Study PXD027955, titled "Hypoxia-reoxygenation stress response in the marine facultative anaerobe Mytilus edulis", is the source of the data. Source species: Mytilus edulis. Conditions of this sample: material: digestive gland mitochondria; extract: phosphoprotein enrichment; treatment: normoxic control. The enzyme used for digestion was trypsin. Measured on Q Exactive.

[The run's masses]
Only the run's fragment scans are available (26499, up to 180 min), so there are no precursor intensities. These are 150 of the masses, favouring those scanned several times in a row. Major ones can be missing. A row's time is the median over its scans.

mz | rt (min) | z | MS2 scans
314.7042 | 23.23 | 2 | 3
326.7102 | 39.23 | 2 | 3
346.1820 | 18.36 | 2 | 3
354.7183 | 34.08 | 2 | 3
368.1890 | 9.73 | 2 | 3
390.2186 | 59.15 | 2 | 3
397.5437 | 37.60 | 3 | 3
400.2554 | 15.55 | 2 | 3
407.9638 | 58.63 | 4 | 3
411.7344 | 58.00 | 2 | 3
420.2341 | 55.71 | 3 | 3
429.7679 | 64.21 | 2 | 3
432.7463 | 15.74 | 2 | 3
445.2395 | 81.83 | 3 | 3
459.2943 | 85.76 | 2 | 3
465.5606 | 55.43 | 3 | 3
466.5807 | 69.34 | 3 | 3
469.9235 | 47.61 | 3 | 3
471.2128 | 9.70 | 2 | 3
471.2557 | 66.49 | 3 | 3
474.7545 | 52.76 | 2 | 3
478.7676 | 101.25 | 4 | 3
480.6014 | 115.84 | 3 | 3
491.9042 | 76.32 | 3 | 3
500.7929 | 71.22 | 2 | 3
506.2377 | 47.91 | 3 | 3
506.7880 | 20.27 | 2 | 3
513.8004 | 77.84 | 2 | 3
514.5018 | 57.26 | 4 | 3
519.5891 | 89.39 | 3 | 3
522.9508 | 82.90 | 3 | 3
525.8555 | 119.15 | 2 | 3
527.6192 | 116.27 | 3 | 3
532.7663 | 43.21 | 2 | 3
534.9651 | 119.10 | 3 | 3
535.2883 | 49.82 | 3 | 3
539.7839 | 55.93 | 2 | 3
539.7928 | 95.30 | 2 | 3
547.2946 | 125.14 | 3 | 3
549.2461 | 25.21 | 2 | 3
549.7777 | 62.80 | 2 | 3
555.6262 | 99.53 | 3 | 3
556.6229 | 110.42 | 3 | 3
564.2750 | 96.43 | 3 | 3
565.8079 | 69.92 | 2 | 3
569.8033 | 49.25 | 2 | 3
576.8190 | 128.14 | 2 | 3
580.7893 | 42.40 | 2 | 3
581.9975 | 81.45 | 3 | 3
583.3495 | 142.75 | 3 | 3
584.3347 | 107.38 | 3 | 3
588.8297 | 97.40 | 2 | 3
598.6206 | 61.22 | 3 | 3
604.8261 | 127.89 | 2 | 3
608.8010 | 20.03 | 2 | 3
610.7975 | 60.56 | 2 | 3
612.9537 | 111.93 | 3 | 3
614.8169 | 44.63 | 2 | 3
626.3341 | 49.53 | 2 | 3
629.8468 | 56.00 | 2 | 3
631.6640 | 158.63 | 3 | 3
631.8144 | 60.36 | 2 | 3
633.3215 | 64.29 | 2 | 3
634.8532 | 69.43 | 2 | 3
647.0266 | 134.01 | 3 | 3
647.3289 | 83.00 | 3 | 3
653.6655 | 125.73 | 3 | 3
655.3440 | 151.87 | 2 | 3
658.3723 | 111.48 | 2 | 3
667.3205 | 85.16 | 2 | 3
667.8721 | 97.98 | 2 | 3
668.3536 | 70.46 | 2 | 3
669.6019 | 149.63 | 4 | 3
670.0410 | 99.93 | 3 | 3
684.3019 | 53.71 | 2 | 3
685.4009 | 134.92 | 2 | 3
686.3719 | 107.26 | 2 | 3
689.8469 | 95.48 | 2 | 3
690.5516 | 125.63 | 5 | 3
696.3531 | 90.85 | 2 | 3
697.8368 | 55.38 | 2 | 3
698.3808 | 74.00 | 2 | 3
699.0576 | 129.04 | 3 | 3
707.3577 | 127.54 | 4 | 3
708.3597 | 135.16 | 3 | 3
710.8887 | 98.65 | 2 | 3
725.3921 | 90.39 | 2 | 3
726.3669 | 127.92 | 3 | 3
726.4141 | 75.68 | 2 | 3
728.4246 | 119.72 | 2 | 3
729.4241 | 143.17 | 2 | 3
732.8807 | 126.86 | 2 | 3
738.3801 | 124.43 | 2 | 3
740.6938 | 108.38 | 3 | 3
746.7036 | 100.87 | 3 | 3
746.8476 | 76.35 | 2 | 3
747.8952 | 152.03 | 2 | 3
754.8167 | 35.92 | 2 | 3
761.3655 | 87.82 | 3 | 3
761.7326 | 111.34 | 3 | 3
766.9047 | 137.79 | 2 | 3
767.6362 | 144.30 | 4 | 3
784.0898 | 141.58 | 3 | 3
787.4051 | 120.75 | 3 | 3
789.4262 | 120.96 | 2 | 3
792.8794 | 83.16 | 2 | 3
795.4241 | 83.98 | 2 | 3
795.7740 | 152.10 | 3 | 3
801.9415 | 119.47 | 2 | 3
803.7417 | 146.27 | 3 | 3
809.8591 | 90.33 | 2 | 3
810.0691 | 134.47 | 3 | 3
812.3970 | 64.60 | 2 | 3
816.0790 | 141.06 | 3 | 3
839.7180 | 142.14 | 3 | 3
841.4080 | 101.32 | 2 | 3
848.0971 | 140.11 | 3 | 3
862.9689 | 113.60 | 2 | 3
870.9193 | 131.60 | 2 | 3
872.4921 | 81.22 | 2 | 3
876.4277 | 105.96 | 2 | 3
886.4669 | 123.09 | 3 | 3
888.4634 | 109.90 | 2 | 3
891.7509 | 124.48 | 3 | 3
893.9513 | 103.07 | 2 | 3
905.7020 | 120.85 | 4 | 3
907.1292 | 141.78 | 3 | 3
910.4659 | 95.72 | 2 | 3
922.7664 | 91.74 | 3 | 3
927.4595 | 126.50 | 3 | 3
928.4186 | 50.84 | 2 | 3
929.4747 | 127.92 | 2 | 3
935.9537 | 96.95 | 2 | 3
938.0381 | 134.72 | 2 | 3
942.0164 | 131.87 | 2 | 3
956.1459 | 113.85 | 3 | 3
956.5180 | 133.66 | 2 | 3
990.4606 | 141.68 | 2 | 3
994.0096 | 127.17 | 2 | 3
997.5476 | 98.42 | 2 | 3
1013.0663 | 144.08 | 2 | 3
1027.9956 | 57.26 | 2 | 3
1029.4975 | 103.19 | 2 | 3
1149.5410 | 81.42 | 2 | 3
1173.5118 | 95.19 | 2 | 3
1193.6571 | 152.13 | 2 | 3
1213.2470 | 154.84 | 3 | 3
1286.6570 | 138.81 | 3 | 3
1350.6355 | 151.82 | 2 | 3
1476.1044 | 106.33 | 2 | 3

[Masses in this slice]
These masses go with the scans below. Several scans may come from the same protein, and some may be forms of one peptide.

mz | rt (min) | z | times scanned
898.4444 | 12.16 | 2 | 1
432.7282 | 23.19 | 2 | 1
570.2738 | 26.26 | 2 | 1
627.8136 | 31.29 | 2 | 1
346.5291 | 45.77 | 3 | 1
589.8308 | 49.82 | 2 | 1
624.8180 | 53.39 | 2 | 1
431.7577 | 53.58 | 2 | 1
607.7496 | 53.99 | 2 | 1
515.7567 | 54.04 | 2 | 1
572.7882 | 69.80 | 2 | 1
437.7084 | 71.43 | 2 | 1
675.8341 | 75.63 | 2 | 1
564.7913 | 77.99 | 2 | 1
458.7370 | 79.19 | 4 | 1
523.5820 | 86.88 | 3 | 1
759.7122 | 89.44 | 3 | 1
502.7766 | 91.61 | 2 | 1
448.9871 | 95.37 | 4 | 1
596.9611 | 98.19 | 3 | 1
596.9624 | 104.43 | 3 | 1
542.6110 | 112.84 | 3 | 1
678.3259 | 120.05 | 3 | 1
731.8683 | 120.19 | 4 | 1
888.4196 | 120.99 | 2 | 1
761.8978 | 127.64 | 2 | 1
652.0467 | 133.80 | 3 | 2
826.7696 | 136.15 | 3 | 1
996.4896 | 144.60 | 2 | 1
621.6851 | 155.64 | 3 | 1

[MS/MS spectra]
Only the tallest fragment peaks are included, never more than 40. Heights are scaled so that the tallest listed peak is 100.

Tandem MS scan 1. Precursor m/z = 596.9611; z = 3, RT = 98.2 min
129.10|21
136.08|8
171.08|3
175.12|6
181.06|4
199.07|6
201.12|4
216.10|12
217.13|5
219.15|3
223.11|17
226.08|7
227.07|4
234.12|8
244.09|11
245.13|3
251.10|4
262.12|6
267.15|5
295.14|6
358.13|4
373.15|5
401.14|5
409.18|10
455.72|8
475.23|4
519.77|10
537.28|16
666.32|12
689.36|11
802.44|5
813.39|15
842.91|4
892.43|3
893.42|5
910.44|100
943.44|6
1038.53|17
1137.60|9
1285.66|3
Peak labels: no ion series assigned
Peptide: none found

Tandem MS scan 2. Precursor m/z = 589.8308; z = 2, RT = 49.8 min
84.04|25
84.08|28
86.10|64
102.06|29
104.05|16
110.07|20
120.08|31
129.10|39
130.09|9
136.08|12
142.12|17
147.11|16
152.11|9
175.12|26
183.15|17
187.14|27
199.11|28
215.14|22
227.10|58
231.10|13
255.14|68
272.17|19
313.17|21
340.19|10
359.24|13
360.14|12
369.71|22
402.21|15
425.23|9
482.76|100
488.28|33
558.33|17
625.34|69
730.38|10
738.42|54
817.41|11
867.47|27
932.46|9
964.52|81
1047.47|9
Peak labels:
175.12	y1
359.24	y3
488.28	y4
625.34	y5
313.17	y5(2+)
738.42	y6
369.71	y6(2+)
867.47	y7
964.52	y8
482.76	y8(2+)
215.14	b2
425.23	y7-H2O(2+)
187.14	a2
199.11	int(TP)
227.10	int(PE)
340.19	int(PEI)
84.04	imm E-H2O
86.10	imm L/I
102.06	imm E
110.07	imm H
Peptide: LTPEIHEIAR, 99%
From: Acetyl-CoA hydrolase/transferase N-terminal domain-containing protein (MEDL_43180, A0A8S3T9Y1)

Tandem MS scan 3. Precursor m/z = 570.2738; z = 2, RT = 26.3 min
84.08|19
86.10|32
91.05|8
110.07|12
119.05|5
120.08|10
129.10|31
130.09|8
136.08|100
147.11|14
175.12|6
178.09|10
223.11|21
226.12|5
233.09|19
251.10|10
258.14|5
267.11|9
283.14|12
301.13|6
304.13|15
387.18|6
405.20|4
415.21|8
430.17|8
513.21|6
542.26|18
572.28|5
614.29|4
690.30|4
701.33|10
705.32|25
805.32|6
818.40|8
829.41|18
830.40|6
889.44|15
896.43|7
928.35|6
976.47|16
Peak labels:
147.11	y1
405.20	y3
542.26	y4
705.32	y5
818.40	y6
889.44	y7
976.47	y8
251.10	b2
129.10	y1-H2O
130.09	y1-NH3
258.14	y2-H2O
387.18	y3-H2O
233.09	b2-H2O
304.13	b3-H2O
223.11	a2
267.11	int(HE)
301.13	int(YH)
430.17	int(YHE)
84.08	imm K-NH3
86.10	imm L/I
110.07	imm H
136.08	imm Y
Peptide: YSAIYHEEK, 99%
From: Hepatocyte growth factor receptor (MEDL_10144, A0A8S3QNN8)

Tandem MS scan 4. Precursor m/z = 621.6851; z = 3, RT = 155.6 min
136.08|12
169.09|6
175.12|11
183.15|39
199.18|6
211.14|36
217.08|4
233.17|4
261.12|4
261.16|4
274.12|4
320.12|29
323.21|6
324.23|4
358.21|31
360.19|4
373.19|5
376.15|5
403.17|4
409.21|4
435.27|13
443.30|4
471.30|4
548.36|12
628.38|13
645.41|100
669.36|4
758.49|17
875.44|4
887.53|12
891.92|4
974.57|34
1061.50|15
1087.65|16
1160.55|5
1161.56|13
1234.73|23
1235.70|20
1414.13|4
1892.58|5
Peak labels:
175.12	y1
435.27	y3
548.36	y4
645.41	y5
323.21	y5(2+)
758.49	y6
887.53	y7
974.57	y8
1087.65	y9
1234.73	y10
320.12	b3
628.38	y5-NH3
183.15	int(PI-CO)
211.14	int(PI)
217.08	int(SE)
233.17	int(IF-CO)
261.16	int(IF)
324.23	int(IPL)
358.21	int(PIF)
471.30	int(PIFL)
Peptide: GDFVPIFLSEIPLLFR, 99%
From: Acetyl-CoA hydrolase/transferase N-terminal domain-containing protein (MEDL_43180, A0A8S3T9Y1)

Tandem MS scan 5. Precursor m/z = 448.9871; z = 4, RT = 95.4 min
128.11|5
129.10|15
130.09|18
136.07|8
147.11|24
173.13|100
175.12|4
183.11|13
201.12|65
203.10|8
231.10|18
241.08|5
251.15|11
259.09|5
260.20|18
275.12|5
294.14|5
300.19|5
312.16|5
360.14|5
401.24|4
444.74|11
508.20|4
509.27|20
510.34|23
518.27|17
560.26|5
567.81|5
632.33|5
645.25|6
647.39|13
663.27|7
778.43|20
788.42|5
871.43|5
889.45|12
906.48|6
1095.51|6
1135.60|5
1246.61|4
Peak labels:
147.11	y1
260.20	y2
510.34	y4
647.39	y5
778.43	y6
906.48	y7
518.27	y8(2+)
567.81	y9(2+)
632.33	y10(2+)
201.12	b2
300.19	b3
401.24	b4
129.10	y1-H2O
130.09	y1-NH3
509.27	y8-H2O(2+)
1246.61	y10-NH3
183.11	b2-H2O
173.13	a2
203.10	int(TE-CO)
231.10	int(TE)
241.08	int(EE-H2O)
251.15	int(HI)
259.09	int(EE)
275.12	int(HH)
360.14	int(TEE)
Peptide: SLVTEEVEQMHHILK, 99%
From: 1-phosphatidylinositol-5-phosphate 4-kinase (MEDL_59302, A0A8S3UTM7)

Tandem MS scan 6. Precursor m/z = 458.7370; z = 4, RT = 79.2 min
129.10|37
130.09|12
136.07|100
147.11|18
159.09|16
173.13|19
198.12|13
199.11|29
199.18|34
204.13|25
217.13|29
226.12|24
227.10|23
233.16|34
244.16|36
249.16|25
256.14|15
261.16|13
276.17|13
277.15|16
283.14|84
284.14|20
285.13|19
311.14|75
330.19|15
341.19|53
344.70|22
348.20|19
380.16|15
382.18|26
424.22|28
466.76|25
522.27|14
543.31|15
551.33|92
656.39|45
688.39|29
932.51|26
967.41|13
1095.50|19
Peak labels:
147.11	y1
204.13	y2
341.19	y3
551.33	y5
276.17	y5(2+)
688.39	y6
344.70	y6(2+)
932.51	y8
466.76	y8(2+)
311.14	b2
424.22	b3
129.10	y1-H2O
130.09	y1-NH3
522.27	y9-H2O(2+)
283.14	a2
199.11	int(PE-CO)
227.10	int(PE)
249.16	int(YL-CO)
277.15	int(YL)
285.13	int(FH)
348.20	int(HPI)
382.18	int(PFH)
136.07	imm Y
Peptide: FYLYSPEPFHPIHGK, 99%
From: Acetyl-CoA hydrolase/transferase N-terminal domain-containing protein (MEDL_43180, A0A8S3T9Y1)

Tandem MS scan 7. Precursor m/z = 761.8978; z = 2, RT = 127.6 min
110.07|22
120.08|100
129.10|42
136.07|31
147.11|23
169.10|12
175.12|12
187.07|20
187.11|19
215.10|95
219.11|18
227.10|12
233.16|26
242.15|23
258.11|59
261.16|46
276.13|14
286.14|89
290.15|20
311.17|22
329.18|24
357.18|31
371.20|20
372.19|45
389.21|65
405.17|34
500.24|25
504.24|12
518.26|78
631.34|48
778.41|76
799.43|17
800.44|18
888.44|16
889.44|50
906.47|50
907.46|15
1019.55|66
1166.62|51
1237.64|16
Peak labels:
147.11	y1
261.16	y3
389.21	y4
518.26	y5
631.34	y6
778.41	y7
906.47	y8
1019.55	y9
1166.62	y10
215.10	b2
286.14	b3
357.18	b4
504.24	b5
129.10	y1-H2O
372.19	y4-NH3
500.24	y5-H2O
889.44	y8-NH3
187.11	a2
329.18	a4
187.07	int(DA)
219.11	int(AF)
242.15	int(LQ)
258.11	int(EQ)
276.13	int(QF)
290.15	int(AAF)
405.17	int(DAAF)
120.08	imm F
Peptide: VDAAFLQFIEQGGK, 99%
From: HLCS (MEDL_61781, A0A8S3V5V8)

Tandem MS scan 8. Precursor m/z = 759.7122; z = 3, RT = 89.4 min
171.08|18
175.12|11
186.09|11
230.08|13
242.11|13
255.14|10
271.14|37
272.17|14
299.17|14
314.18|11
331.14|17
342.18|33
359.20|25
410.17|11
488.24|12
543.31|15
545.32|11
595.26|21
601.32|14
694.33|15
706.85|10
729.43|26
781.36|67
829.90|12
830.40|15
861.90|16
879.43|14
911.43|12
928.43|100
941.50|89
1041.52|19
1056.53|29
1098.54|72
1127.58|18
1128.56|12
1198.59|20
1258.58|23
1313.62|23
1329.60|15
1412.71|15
Peak labels:
175.12	y1
359.20	y3
488.24	y4
601.32	y5
729.43	y6
941.50	y8
1056.53	y9
1127.58	y10
1198.59	y11
1313.62	y12
1412.71	y13
706.85	y13(2+)
861.90	y15(2+)
911.43	y16(2+)
271.14	b3
342.18	b4
829.90	b16-NH3(2+)
314.18	a4
186.09	int(NA)
299.17	int(NAI)
410.17	int(VYM(+15.99))
830.40	b16-NH3(2+) M+1
Peptide: GVNAIVYM(+15.99)VDAADPDKIEPSR isolated at M+1, 95%
From: ARL8 (MEDL_24368, A0A8S3RLN9)

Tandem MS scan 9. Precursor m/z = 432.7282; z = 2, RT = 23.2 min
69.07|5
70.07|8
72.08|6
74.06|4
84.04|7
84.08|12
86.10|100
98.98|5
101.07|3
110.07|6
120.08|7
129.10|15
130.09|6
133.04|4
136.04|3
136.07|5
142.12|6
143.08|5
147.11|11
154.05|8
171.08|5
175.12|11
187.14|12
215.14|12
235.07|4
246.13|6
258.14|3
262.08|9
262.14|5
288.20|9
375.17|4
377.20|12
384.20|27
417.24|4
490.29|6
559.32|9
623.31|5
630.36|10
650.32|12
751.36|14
Peak labels:
147.11	y1
377.20	y3
490.29	y4
650.32	y5
751.36	y6
215.14	b2
375.17	b3
129.10	y1-H2O
130.09	y1-NH3
258.14	y2-H2O
187.14	a2
262.08	int(TC(+57.02))
74.06	imm T
84.04	imm E-H2O
84.08	imm K-NH3
86.10	imm L/I
133.04	imm C(cam)
Peptide: ITC(+57.02)ITEK, 98%
From: Hepatocyte growth factor receptor (MEDL_10144, A0A8S3QNN8)

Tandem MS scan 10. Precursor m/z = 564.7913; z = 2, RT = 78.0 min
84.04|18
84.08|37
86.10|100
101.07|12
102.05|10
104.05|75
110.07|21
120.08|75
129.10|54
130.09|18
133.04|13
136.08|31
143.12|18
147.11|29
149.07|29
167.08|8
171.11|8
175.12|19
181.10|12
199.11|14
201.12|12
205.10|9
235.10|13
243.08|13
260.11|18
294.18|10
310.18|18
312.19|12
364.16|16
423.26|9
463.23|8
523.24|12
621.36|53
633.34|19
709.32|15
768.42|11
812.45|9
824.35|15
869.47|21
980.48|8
Peak labels:
147.11	y1
310.18	y2
423.26	y3
621.36	y5
768.42	y6
869.47	y7
260.11	b2
129.10	y1-H2O
130.09	y1-NH3
243.08	b2-NH3
171.11	int(PT-CO)
181.10	int(PT-H2O)
199.11	int(PT)
294.18	int(PTL-H2O)
312.19	int(PTL)
84.04	imm Q-NH3
84.08	imm K-NH3
86.10	imm L/I
101.07	imm Q
104.05	imm M
120.08	imm F
136.08	imm Y
Peptide: MQTFPTLYK, 99%
From: SLC25A2_15 (MEDL_43792, A0A8S3TBP2)

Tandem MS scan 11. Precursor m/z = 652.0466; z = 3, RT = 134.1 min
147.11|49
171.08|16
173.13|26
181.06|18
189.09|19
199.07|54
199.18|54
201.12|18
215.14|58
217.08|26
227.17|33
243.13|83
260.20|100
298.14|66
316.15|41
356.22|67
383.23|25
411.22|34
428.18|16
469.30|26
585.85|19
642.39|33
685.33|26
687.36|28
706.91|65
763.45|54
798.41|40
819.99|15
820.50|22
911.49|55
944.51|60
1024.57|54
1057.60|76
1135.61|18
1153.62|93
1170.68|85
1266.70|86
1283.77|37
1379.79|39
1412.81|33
Peak labels: no ion series assigned
Peptide: no reliable match

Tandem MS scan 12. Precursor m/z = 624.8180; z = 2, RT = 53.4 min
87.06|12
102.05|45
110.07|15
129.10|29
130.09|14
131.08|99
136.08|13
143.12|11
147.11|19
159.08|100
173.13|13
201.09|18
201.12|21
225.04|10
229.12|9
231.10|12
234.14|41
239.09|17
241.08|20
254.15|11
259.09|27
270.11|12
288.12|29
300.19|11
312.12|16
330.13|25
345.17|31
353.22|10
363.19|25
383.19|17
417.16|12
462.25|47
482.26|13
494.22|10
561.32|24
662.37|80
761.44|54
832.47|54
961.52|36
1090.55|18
Peak labels:
147.11	y1
234.14	y2
363.19	y3
462.25	y4
561.32	y5
662.37	y6
761.44	y7
832.47	y8
961.52	y9
1090.55	y10
159.08	b2
288.12	b3
417.16	b4
129.10	y1-H2O
130.09	y1-NH3
345.17	y3-H2O
270.11	b3-H2O
131.08	a2
173.13	int(VT-CO)
201.09	int(AE)
201.12	int(VT)
229.12	int(VE)
231.10	int(EE-CO)
241.08	int(EE-H2O)
259.09	int(EE)
300.19	int(VTV)
312.12	int(AEE-H2O)
330.13	int(AEE)
102.05	imm E
Peptide: SAEEAVTVVESK, 99%
From: Acetyl-CoA hydrolase/transferase N-terminal domain-containing protein (MEDL_43180, A0A8S3T9Y1)

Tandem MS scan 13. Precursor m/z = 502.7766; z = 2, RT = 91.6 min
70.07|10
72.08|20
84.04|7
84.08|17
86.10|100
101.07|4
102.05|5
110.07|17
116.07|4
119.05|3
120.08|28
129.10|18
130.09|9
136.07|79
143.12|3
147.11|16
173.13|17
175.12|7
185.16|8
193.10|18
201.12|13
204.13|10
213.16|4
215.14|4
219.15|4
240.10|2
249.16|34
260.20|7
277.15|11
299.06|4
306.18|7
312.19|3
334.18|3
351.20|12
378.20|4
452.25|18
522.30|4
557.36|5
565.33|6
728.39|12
Peak labels:
147.11	y1
204.13	y2
351.20	y3
452.25	y4
565.33	y5
728.39	y6
277.15	b2
129.10	y1-H2O
130.09	y1-NH3
334.18	y3-NH3
249.16	a2
215.14	int(IT)
378.20	int(YIT)
84.08	imm K-NH3
86.10	imm L/I
120.08	imm F
136.07	imm Y
Peptide: YLYITFGK, 99%
From: Hepatocyte growth factor receptor (MEDL_10144, A0A8S3QNN8)

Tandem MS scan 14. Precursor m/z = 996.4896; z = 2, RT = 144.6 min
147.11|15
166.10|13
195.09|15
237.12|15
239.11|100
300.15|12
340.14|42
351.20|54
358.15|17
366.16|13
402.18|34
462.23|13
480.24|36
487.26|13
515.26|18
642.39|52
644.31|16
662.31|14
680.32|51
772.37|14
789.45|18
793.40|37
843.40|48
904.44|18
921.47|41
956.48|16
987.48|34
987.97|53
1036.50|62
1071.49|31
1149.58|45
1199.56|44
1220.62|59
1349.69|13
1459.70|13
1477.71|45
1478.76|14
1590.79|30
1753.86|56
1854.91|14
Peak labels:
147.11	y1
351.20	y3
480.24	y4
680.32	y6
793.40	y7
921.47	y8
1036.50	y9
1149.58	y10
1220.62	y11
1477.71	y13
1590.79	y14
1753.86	y15
1854.91	y16
239.11	b2
402.18	b3
515.26	b4
644.31	b5
772.37	b6
843.40	b7
956.48	b8
1071.49	b9
1199.56	b10
462.23	y4-H2O
662.31	y6-H2O
904.44	y8-NH3
1459.70	y13-H2O
987.48	parent-H2O(2+)
987.97	parent-NH3(2+)
300.15	int(ALD)
Peptide: HTYLEQALDQLAEEGFK, 99%
From: KCTD8_12_16 (MEDL_44680, A0A8S3TDT5)

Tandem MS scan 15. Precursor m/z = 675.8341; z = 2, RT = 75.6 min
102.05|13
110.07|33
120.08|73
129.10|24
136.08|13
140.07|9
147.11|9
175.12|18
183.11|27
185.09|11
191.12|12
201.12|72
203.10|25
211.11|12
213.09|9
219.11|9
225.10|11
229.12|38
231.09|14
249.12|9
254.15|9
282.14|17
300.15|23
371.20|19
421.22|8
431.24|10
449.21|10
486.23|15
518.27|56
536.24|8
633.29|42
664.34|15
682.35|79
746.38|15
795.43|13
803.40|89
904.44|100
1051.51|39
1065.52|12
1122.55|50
Peak labels:
175.12	y1
431.24	y4
518.27	y5
633.29	y6
746.38	y7
803.40	y8
904.44	y9
1051.51	y10
1122.55	y11
229.12	b2
300.15	b3
211.11	b2-H2O
282.14	b3-H2O
102.05	a1
201.12	a2
191.12	int(AF-CO)
219.11	int(AF)
249.12	int(FT)
120.08	imm F
Peptide: EVAFTGLDSAGQR, 99%
From: Hepatocyte growth factor receptor (MEDL_10144, A0A8S3QNN8)

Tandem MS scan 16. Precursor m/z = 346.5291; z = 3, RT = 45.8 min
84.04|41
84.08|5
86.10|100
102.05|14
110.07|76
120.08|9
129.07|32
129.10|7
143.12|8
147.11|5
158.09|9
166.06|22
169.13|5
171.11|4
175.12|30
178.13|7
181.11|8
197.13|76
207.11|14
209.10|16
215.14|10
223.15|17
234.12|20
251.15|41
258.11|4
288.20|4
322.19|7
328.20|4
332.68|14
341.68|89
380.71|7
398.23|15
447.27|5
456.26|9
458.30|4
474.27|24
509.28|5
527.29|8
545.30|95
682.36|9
Peak labels:
175.12	y1
288.20	y2
474.27	y4
545.30	y5
682.36	y6
341.68	y6(2+)
398.23	y7(2+)
158.09	y1-NH3
328.20	y3-NH3
456.26	y4-H2O
527.29	y5-H2O
332.68	y6-H2O(2+)
102.05	a1
215.14	a2
143.12	int(GI-CO)
171.11	int(GI)
181.11	int(HA-CO)
209.10	int(HA)
223.15	int(LH-CO)
251.15	int(LH)
258.11	int(AEG)
322.19	int(LHA)
84.04	imm E-H2O
86.10	imm L/I
110.07	imm H
Peptide: EILHAEGIR, 99%
From: SLC25A2_15 (MEDL_43792, A0A8S3TBP2)

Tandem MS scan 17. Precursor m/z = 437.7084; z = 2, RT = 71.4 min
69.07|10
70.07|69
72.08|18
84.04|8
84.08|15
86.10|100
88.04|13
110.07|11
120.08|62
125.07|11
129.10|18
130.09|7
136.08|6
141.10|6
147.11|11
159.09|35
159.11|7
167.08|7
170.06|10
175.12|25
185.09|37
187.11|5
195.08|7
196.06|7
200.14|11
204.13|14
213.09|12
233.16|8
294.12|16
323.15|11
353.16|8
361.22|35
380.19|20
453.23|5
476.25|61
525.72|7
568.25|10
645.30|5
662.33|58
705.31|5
Peak labels:
175.12	y1
361.22	y3
476.25	y4
662.33	y5
380.19	y6(2+)
213.09	b2
645.30	y5-NH3
323.15	y5-NH3(2+)
195.08	b2-H2O
88.04	a1
185.09	a2
159.11	int(SV-CO)
187.11	int(SV)
70.07	imm P
72.08	imm V
159.09	imm W
Peptide: DPWDSVR, 99%
From: CRYAB (MEDL_63267, A0A8S3VBZ7)

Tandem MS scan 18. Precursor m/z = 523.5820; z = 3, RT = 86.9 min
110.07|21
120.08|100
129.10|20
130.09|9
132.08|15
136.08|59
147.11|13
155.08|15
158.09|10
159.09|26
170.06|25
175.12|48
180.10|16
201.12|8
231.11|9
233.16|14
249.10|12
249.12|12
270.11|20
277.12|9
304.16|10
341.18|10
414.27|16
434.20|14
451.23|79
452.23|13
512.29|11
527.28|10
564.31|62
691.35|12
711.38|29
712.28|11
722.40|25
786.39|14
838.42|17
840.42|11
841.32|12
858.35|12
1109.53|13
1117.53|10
Peak labels:
175.12	y1
304.16	y2
451.23	y3
564.31	y4
711.38	y5
840.42	y6
1117.53	y8
858.35	b6
158.09	y1-NH3
712.28	b5-NH3
841.32	b6-NH3
249.12	int(EF-CO)
277.12	int(EF)
110.07	imm H
120.08	imm F
136.08	imm Y
159.09	imm W
Peptide: WQHYNEFIFER, 99%
From: KCTD8_12_16 (MEDL_44680, A0A8S3TDT5)

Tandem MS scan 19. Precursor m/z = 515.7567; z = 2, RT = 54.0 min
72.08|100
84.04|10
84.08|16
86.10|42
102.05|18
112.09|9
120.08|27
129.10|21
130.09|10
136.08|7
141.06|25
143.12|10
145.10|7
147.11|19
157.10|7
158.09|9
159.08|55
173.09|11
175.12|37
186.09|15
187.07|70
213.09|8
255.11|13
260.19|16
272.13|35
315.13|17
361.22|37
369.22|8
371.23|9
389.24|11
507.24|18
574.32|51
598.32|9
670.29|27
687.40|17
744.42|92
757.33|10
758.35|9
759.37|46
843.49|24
Peak labels:
175.12	y1
361.22	y3
759.37	y6
272.13	b2
670.29	b5
757.33	b6
158.09	y1-NH3
255.11	b2-NH3
507.24	parent-NH3(2+)
72.08	imm V
112.09	imm R-NH3
Peptide: RDPWDSVR, 98%
From: CRYAB (MEDL_63267, A0A8S3VBZ7)
Probable second peptide in the scan: GEVGLGQELK (2+), giving y1 147.11, b2 187.07, y2 260.19, y3 389.24, y5 574.32, y6 687.40, y7 744.42, y8 843.49

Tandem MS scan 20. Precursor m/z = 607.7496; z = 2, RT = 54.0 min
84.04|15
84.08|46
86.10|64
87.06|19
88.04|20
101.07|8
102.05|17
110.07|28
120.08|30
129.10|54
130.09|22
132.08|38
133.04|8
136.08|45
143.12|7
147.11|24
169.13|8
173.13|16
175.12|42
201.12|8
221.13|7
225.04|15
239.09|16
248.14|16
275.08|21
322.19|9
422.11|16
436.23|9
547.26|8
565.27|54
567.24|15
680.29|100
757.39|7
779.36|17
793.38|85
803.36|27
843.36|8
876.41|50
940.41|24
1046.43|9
Peak labels:
175.12	y1
322.19	y2
436.23	y3
565.27	y4
680.29	y5
793.38	y6
940.41	y7
275.08	b2
422.11	b3
547.26	y4-H2O
876.41	y7-CH4SO
87.06	a1
84.04	imm E-H2O
86.10	imm L/I
88.04	imm D
102.05	imm E
120.08	imm F
133.04	imm C(cam)
Peptide: NC(+57.02)M(+15.99)LDENFR, 99%
From: Hepatocyte growth factor receptor (MEDL_10144, A0A8S3QNN8)

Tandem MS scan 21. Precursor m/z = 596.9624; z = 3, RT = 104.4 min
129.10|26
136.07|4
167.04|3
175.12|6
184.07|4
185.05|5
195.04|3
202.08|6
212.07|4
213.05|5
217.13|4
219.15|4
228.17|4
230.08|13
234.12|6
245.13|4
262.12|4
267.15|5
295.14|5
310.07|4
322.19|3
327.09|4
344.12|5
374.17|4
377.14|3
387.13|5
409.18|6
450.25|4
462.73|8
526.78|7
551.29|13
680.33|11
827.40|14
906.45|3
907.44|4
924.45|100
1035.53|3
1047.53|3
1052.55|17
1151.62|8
Peak labels:
175.12	y1
322.19	y2
450.25	y3
680.33	y5
827.40	y6
924.45	y7
462.73	y7(2+)
1052.55	y8
526.78	y8(2+)
1151.62	y9
230.08	b2
344.12	b3
906.45	y7-H2O
1035.53	y8-NH3
212.07	b2-H2O
213.05	b2-NH3
327.09	b3-NH3
202.08	a2
217.13	int(PF-CO)
228.17	int(VK)
234.12	int(NF-CO)
245.13	int(PF)
262.12	int(NF)
267.15	int(FF-CO)
295.14	int(FF)
377.14	int(DNF)
409.18	int(NFF)
Peptide: NDNFFVKPFE(+14.02)SQFR, 25%
From: CRYAB (MEDL_63267, A0A8S3VBZ7), if the peptide is right

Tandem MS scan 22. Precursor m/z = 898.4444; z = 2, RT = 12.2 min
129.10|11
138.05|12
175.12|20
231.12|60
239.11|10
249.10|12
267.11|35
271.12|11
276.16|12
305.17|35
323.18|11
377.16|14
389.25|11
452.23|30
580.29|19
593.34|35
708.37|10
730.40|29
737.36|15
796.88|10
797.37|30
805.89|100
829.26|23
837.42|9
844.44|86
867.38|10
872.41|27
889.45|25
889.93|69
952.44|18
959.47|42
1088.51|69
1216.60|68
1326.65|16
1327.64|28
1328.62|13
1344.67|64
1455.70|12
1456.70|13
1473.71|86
Peak labels:
175.12	y1
276.16	y2
389.25	y3
593.34	y5
730.40	y6
844.44	y7
959.47	y8
1088.51	y9
1216.60	y10
1344.67	y11
1473.71	y12
737.36	y12(2+)
805.89	y13(2+)
323.18	b3
452.23	b4
580.29	b5
708.37	b6
837.42	b7
952.44	b8
1326.65	y11-H2O
1327.64	y11-NH3
1455.70	y12-H2O
796.88	y13-H2O(2+)
797.37	y13-NH3(2+)
305.17	b3-H2O
889.45	parent-H2O(2+)
889.93	parent-NH3(2+)
239.11	int(HE-CO)
249.10	int(HE-H2O)
267.11	int(HE)
1456.70	y12-H2O M+1
Peptide: GKHEQKEDNHGFITR, 99%
From: CRYAB (MEDL_63267, A0A8S3VBZ7)

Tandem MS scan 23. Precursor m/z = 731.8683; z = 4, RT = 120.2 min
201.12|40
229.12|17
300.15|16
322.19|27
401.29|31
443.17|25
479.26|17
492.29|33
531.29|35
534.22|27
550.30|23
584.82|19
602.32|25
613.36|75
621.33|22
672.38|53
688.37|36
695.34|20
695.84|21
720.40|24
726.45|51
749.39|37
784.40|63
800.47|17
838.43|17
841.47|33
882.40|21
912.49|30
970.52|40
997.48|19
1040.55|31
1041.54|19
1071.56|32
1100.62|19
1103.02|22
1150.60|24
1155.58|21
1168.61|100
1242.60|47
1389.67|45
Peak labels:
322.19	y2
492.29	y4
621.33	y5
784.40	y6
912.49	y7
1040.55	y8
1155.58	y9
1242.60	y10
1389.67	y11
695.34	y11(2+)
882.40	y14(2+)
300.15	b3
720.40	b7
997.48	b18-NH3(2+)
479.26	int(EVIH)
695.84	y11(2+) M+1
Peptide: GIEVIHAPTQLDC(+57.02)VFSDQKYEGIFR isolated at M+2, 98%
From: Acetyl-CoA hydrolase/transferase N-terminal domain-containing protein (MEDL_43180, A0A8S3T9Y1)

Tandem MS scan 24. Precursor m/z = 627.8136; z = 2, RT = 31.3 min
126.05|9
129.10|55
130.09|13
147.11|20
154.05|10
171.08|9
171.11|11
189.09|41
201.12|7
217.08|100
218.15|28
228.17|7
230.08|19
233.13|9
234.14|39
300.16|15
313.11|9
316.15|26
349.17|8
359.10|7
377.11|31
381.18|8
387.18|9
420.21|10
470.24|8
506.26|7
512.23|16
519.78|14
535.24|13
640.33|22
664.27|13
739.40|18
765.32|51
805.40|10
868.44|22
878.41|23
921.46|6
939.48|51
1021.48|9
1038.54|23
Peak labels:
147.11	y1
234.14	y2
349.17	y3
512.23	y4
640.33	y5
739.40	y6
868.44	y7
939.48	y8
470.24	y8(2+)
1038.54	y9
519.78	y9(2+)
217.08	b2
316.15	b3
387.18	b4
1021.48	b9
129.10	y1-H2O
130.09	y1-NH3
921.46	y8-H2O
189.09	a2
171.11	int(VA)
228.17	int(VK)
300.16	int(EVA)
506.26	int(VKYD)
Peptide: SEVAEVKYDSK, 99%
From: CRYAB (MEDL_63267, A0A8S3VBZ7)
Probable second peptide in the scan: DNM(+15.99)ITEDSDAK (2+), giving y2 218.15, b2 230.08, b3 377.11, y4 420.21, y5 535.24, y6 664.27, y7 765.32, y8 878.41

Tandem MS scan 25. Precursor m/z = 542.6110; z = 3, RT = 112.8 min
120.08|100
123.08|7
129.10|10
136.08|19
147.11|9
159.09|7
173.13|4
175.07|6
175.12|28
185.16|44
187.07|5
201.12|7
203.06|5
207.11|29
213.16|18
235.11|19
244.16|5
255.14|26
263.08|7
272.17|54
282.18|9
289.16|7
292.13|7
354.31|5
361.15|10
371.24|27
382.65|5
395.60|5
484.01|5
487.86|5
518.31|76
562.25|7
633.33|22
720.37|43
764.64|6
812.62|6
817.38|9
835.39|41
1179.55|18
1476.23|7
Peak labels:
175.12	y1
272.17	y2
371.24	y3
518.31	y4
633.33	y5
720.37	y6
835.39	y7
1179.55	y11
213.16	b2
255.14	y2-NH3
817.38	y7-H2O
282.18	b3-H2O
185.16	a2
173.13	int(IS-CO)
175.07	int(SS)
201.12	int(IS)
207.11	int(SF-CO)
235.11	int(SF)
292.13	int(SFG)
120.08	imm F
Peptide: VISFGSSLDSDFVPR, 99%
From: HLCS (MEDL_61781, A0A8S3V5V8)

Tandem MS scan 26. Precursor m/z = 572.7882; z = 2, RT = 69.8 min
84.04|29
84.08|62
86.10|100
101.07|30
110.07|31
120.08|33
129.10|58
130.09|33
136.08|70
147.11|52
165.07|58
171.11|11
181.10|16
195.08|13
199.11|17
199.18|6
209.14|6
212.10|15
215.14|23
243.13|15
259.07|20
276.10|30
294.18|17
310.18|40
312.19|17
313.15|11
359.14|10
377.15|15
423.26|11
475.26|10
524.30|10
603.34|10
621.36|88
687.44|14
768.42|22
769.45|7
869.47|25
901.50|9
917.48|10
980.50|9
Compared with scan 10, this peptide measures about 15.99 Da heavier. Recurring here: scan 10's y1, y2, y3, y5, y6 and y7. Shifted by that mass: that scan's b2 to 276.10.
Peak labels:
147.11	y1
310.18	y2
423.26	y3
524.30	y4
621.36	y5
768.42	y6
869.47	y7
276.10	b2
377.15	b3
129.10	y1-H2O
130.09	y1-NH3
603.34	y5-H2O
980.50	y8-NH3
212.10	b2-CH4SO
259.07	b2-NH3
313.15	b3-CH4SO
359.14	b3-H2O
171.11	int(PT-CO)
181.10	int(PT-H2O)
199.11	int(PT)
215.14	int(TL)
294.18	int(PTL-H2O)
312.19	int(PTL)
475.26	int(PTLY)
84.04	imm Q-NH3
84.08	imm K-NH3
86.10	imm L/I
101.07	imm Q
120.08	imm F
136.08	imm Y
Peptide: M(+15.99)QTFPTLYK, 99%
From: SLC25A2_15 (MEDL_43792, A0A8S3TBP2)

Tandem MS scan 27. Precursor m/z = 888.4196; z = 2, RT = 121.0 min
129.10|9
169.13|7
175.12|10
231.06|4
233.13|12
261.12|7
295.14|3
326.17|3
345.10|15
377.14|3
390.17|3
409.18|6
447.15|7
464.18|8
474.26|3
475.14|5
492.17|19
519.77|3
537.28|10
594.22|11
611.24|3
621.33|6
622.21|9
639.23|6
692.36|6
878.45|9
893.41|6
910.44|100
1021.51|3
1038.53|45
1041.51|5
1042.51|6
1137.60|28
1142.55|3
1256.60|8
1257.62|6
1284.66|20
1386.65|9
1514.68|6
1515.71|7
Peak labels:
175.12	y1
537.28	y4
910.44	y7
1038.53	y8
519.77	y8(2+)
1137.60	y9
1284.66	y10
231.06	b2
345.10	b3
492.17	b4
639.23	b5
893.41	y7-NH3
1021.51	y8-NH3
475.14	b4-NH3
622.21	b5-NH3
464.18	a4
611.24	a5
295.14	int(FF)
377.14	int(DNF)
409.18	int(NFF)
Peptide: N(+0.98)DNFFVKPFESQFR, 95%
From: CRYAB (MEDL_63267, A0A8S3VBZ7)

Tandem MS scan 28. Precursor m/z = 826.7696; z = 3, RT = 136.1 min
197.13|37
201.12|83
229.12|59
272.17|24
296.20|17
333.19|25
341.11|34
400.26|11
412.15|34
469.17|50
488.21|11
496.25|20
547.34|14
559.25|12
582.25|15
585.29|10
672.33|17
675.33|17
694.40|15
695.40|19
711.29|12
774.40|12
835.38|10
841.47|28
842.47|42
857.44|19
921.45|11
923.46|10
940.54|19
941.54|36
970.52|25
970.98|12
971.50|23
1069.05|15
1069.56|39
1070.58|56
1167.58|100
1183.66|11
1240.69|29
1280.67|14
Peak labels:
333.19	y2
496.25	y3
923.46	y7
1167.58	y9
1280.67	y10
921.45	y16(2+)
1069.05	y19(2+)
229.12	b2
201.12	a2
296.20	int(PVV)
488.21	int(PFNE)
559.25	int(PFNEA)
585.29	int(PVVSSD)
672.33	int(PFNEAL)
Peptide: DLLPVVSSDSGKIPFNEALYWK, 90%
From: HLCS (MEDL_61781, A0A8S3V5V8)

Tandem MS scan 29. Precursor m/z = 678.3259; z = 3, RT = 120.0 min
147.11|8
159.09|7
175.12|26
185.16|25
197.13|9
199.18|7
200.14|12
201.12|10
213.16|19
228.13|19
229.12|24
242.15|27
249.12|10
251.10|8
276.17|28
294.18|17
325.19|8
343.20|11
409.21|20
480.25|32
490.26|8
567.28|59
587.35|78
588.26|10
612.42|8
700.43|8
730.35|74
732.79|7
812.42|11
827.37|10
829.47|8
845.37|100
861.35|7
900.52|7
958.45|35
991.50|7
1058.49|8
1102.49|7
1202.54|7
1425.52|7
Peak labels:
175.12	y1
409.21	y3
480.25	y4
567.28	y5
730.35	y6
845.37	y7
958.45	y8
1202.54	y10
242.15	b2
343.20	b3
490.26	b4
827.37	y7-H2O
325.19	b3-H2O
1058.49	b9-NH3
200.14	int(LN-CO)
201.12	int(LD-CO)
228.13	int(LN)
229.12	int(LD)
249.12	int(TF)
251.10	int(YS)
Peptide: IQTFLNNDELDYSAFSR, 99%
From: ABCC3 (MEDL_1952, A0A8S3PTP3)

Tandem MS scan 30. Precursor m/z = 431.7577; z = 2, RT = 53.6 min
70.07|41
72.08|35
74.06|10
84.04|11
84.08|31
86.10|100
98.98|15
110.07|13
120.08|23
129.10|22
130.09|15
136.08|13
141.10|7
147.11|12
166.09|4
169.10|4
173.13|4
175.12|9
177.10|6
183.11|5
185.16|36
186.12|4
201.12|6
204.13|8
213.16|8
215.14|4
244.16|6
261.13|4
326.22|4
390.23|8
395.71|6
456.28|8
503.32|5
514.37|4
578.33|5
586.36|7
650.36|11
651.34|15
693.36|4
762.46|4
Peak labels:
147.11	y1
204.13	y2
390.23	y4
503.32	y5
650.36	y6
213.16	b2
129.10	y1-H2O
130.09	y1-NH3
186.12	y2-H2O
185.16	a2
173.13	int(LS-CO)
183.11	int(LS-H2O)
201.12	int(LS)
261.13	int(M(+15.99)L)
72.08	imm V
84.08	imm K-NH3
86.10	imm L/I
Peptide: LVM(+15.99)LSVGK, 99%
From: SLC25A2_15 (MEDL_43792, A0A8S3TBP2)

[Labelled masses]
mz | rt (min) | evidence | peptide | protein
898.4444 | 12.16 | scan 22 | GKHEQKEDNHGFITR | CRYAB (A0A8S3VBZ7)
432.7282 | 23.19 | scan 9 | ITC(+57.02)ITEK | Hepatocyte growth factor receptor (A0A8S3QNN8)
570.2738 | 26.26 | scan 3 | YSAIYHEEK | Hepatocyte growth factor receptor (A0A8S3QNN8)
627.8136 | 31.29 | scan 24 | SEVAEVKYDSK | CRYAB (A0A8S3VBZ7)
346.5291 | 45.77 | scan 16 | EILHAEGIR | SLC25A2_15 (A0A8S3TBP2)
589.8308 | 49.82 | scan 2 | LTPEIHEIAR | Acetyl-CoA hydrolase/transferase N-terminal domain-containing protein (A0A8S3T9Y1)
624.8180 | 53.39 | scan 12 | SAEEAVTVVESK | Acetyl-CoA hydrolase/transferase N-terminal domain-containing protein (A0A8S3T9Y1)
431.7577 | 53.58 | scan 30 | LVM(+15.99)LSVGK | SLC25A2_15 (A0A8S3TBP2)
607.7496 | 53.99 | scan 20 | NC(+57.02)M(+15.99)LDENFR | Hepatocyte growth factor receptor (A0A8S3QNN8)
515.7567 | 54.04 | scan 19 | RDPWDSVR | CRYAB (A0A8S3VBZ7)
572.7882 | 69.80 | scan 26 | M(+15.99)QTFPTLYK | SLC25A2_15 (A0A8S3TBP2)
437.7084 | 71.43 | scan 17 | DPWDSVR | CRYAB (A0A8S3VBZ7)
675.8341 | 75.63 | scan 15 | EVAFTGLDSAGQR | Hepatocyte growth factor receptor (A0A8S3QNN8)
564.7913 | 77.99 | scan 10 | MQTFPTLYK | SLC25A2_15 (A0A8S3TBP2)
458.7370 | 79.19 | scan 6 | FYLYSPEPFHPIHGK | Acetyl-CoA hydrolase/transferase N-terminal domain-containing protein (A0A8S3T9Y1)
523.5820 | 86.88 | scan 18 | WQHYNEFIFER | KCTD8_12_16 (A0A8S3TDT5)
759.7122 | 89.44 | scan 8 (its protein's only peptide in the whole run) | GVNAIVYM(+15.99)VDAADPDKIEPSR isolated at M+1 | ARL8 (A0A8S3RLN9) (rests on one peptide)
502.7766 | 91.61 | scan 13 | YLYITFGK | Hepatocyte growth factor receptor (A0A8S3QNN8)
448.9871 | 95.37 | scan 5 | SLVTEEVEQMHHILK | 1-phosphatidylinositol-5-phosphate 4-kinase (A0A8S3UTM7)
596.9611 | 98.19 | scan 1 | unassigned | -
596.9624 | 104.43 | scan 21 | NDNFFVKPFE(+14.02)SQFR (only a guess) | CRYAB (A0A8S3VBZ7), if the peptide is right
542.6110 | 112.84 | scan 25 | VISFGSSLDSDFVPR | HLCS (A0A8S3V5V8)
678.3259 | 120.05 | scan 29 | IQTFLNNDELDYSAFSR | ABCC3 (A0A8S3PTP3)
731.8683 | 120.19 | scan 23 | GIEVIHAPTQLDC(+57.02)VFSDQKYEGIFR isolated at M+2 | Acetyl-CoA hydrolase/transferase N-terminal domain-containing protein (A0A8S3T9Y1)
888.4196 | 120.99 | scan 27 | N(+0.98)DNFFVKPFESQFR | CRYAB (A0A8S3VBZ7)
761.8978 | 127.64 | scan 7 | VDAAFLQFIEQGGK | HLCS (A0A8S3V5V8)
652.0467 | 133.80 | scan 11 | unassigned | -
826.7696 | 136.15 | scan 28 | DLLPVVSSDSGKIPFNEALYWK | HLCS (A0A8S3V5V8)
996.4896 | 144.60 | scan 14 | HTYLEQALDQLAEEGFK | KCTD8_12_16 (A0A8S3TDT5)
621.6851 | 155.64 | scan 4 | GDFVPIFLSEIPLLFR | Acetyl-CoA hydrolase/transferase N-terminal domain-containing protein (A0A8S3T9Y1)

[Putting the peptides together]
- Scans 2, 4, 6, 12 and 23: 5 peptides of Acetyl-CoA hydrolase/transferase N-terminal domain-containing protein (MEDL_43180, A0A8S3T9Y1). These scans cover residues 29-43, 49-60, 90-114, 134-149 and 230-239 of its 272 residues.
- Scans 3, 9, 13, 15 and 20: 5 peptides of Hepatocyte growth factor receptor (MEDL_10144, A0A8S3QNN8). These scans cover residues 316-323, 418-426, 638-644, 1047-1059 and 1244-1252 of its 1426 residues.
- Scans 7, 25 and 28: 3 peptides of HLCS (MEDL_61781, A0A8S3V5V8). These scans cover residues 317-345 and 481-502 of its 668 residues.
- Scans 10, 16, 26 and 30: 3 peptides of SLC25A2_15 (MEDL_43792, A0A8S3TBP2). These scans cover residues 66-74, 120-127 and 192-200 of its 337 residues.
- Scans 14 and 18: 2 peptides of KCTD8_12_16 (MEDL_44680, A0A8S3TDT5). These scans cover residues 206-222 and 248-258 of its 259 residues.
- Scans 17, 19, 22, 24 and 27: 5 peptides of CRYAB (MEDL_63267, A0A8S3VBZ7). These scans cover residues 34-55, 87-97 and 126-140 of its 208 residues. Scan 21 may belong here too.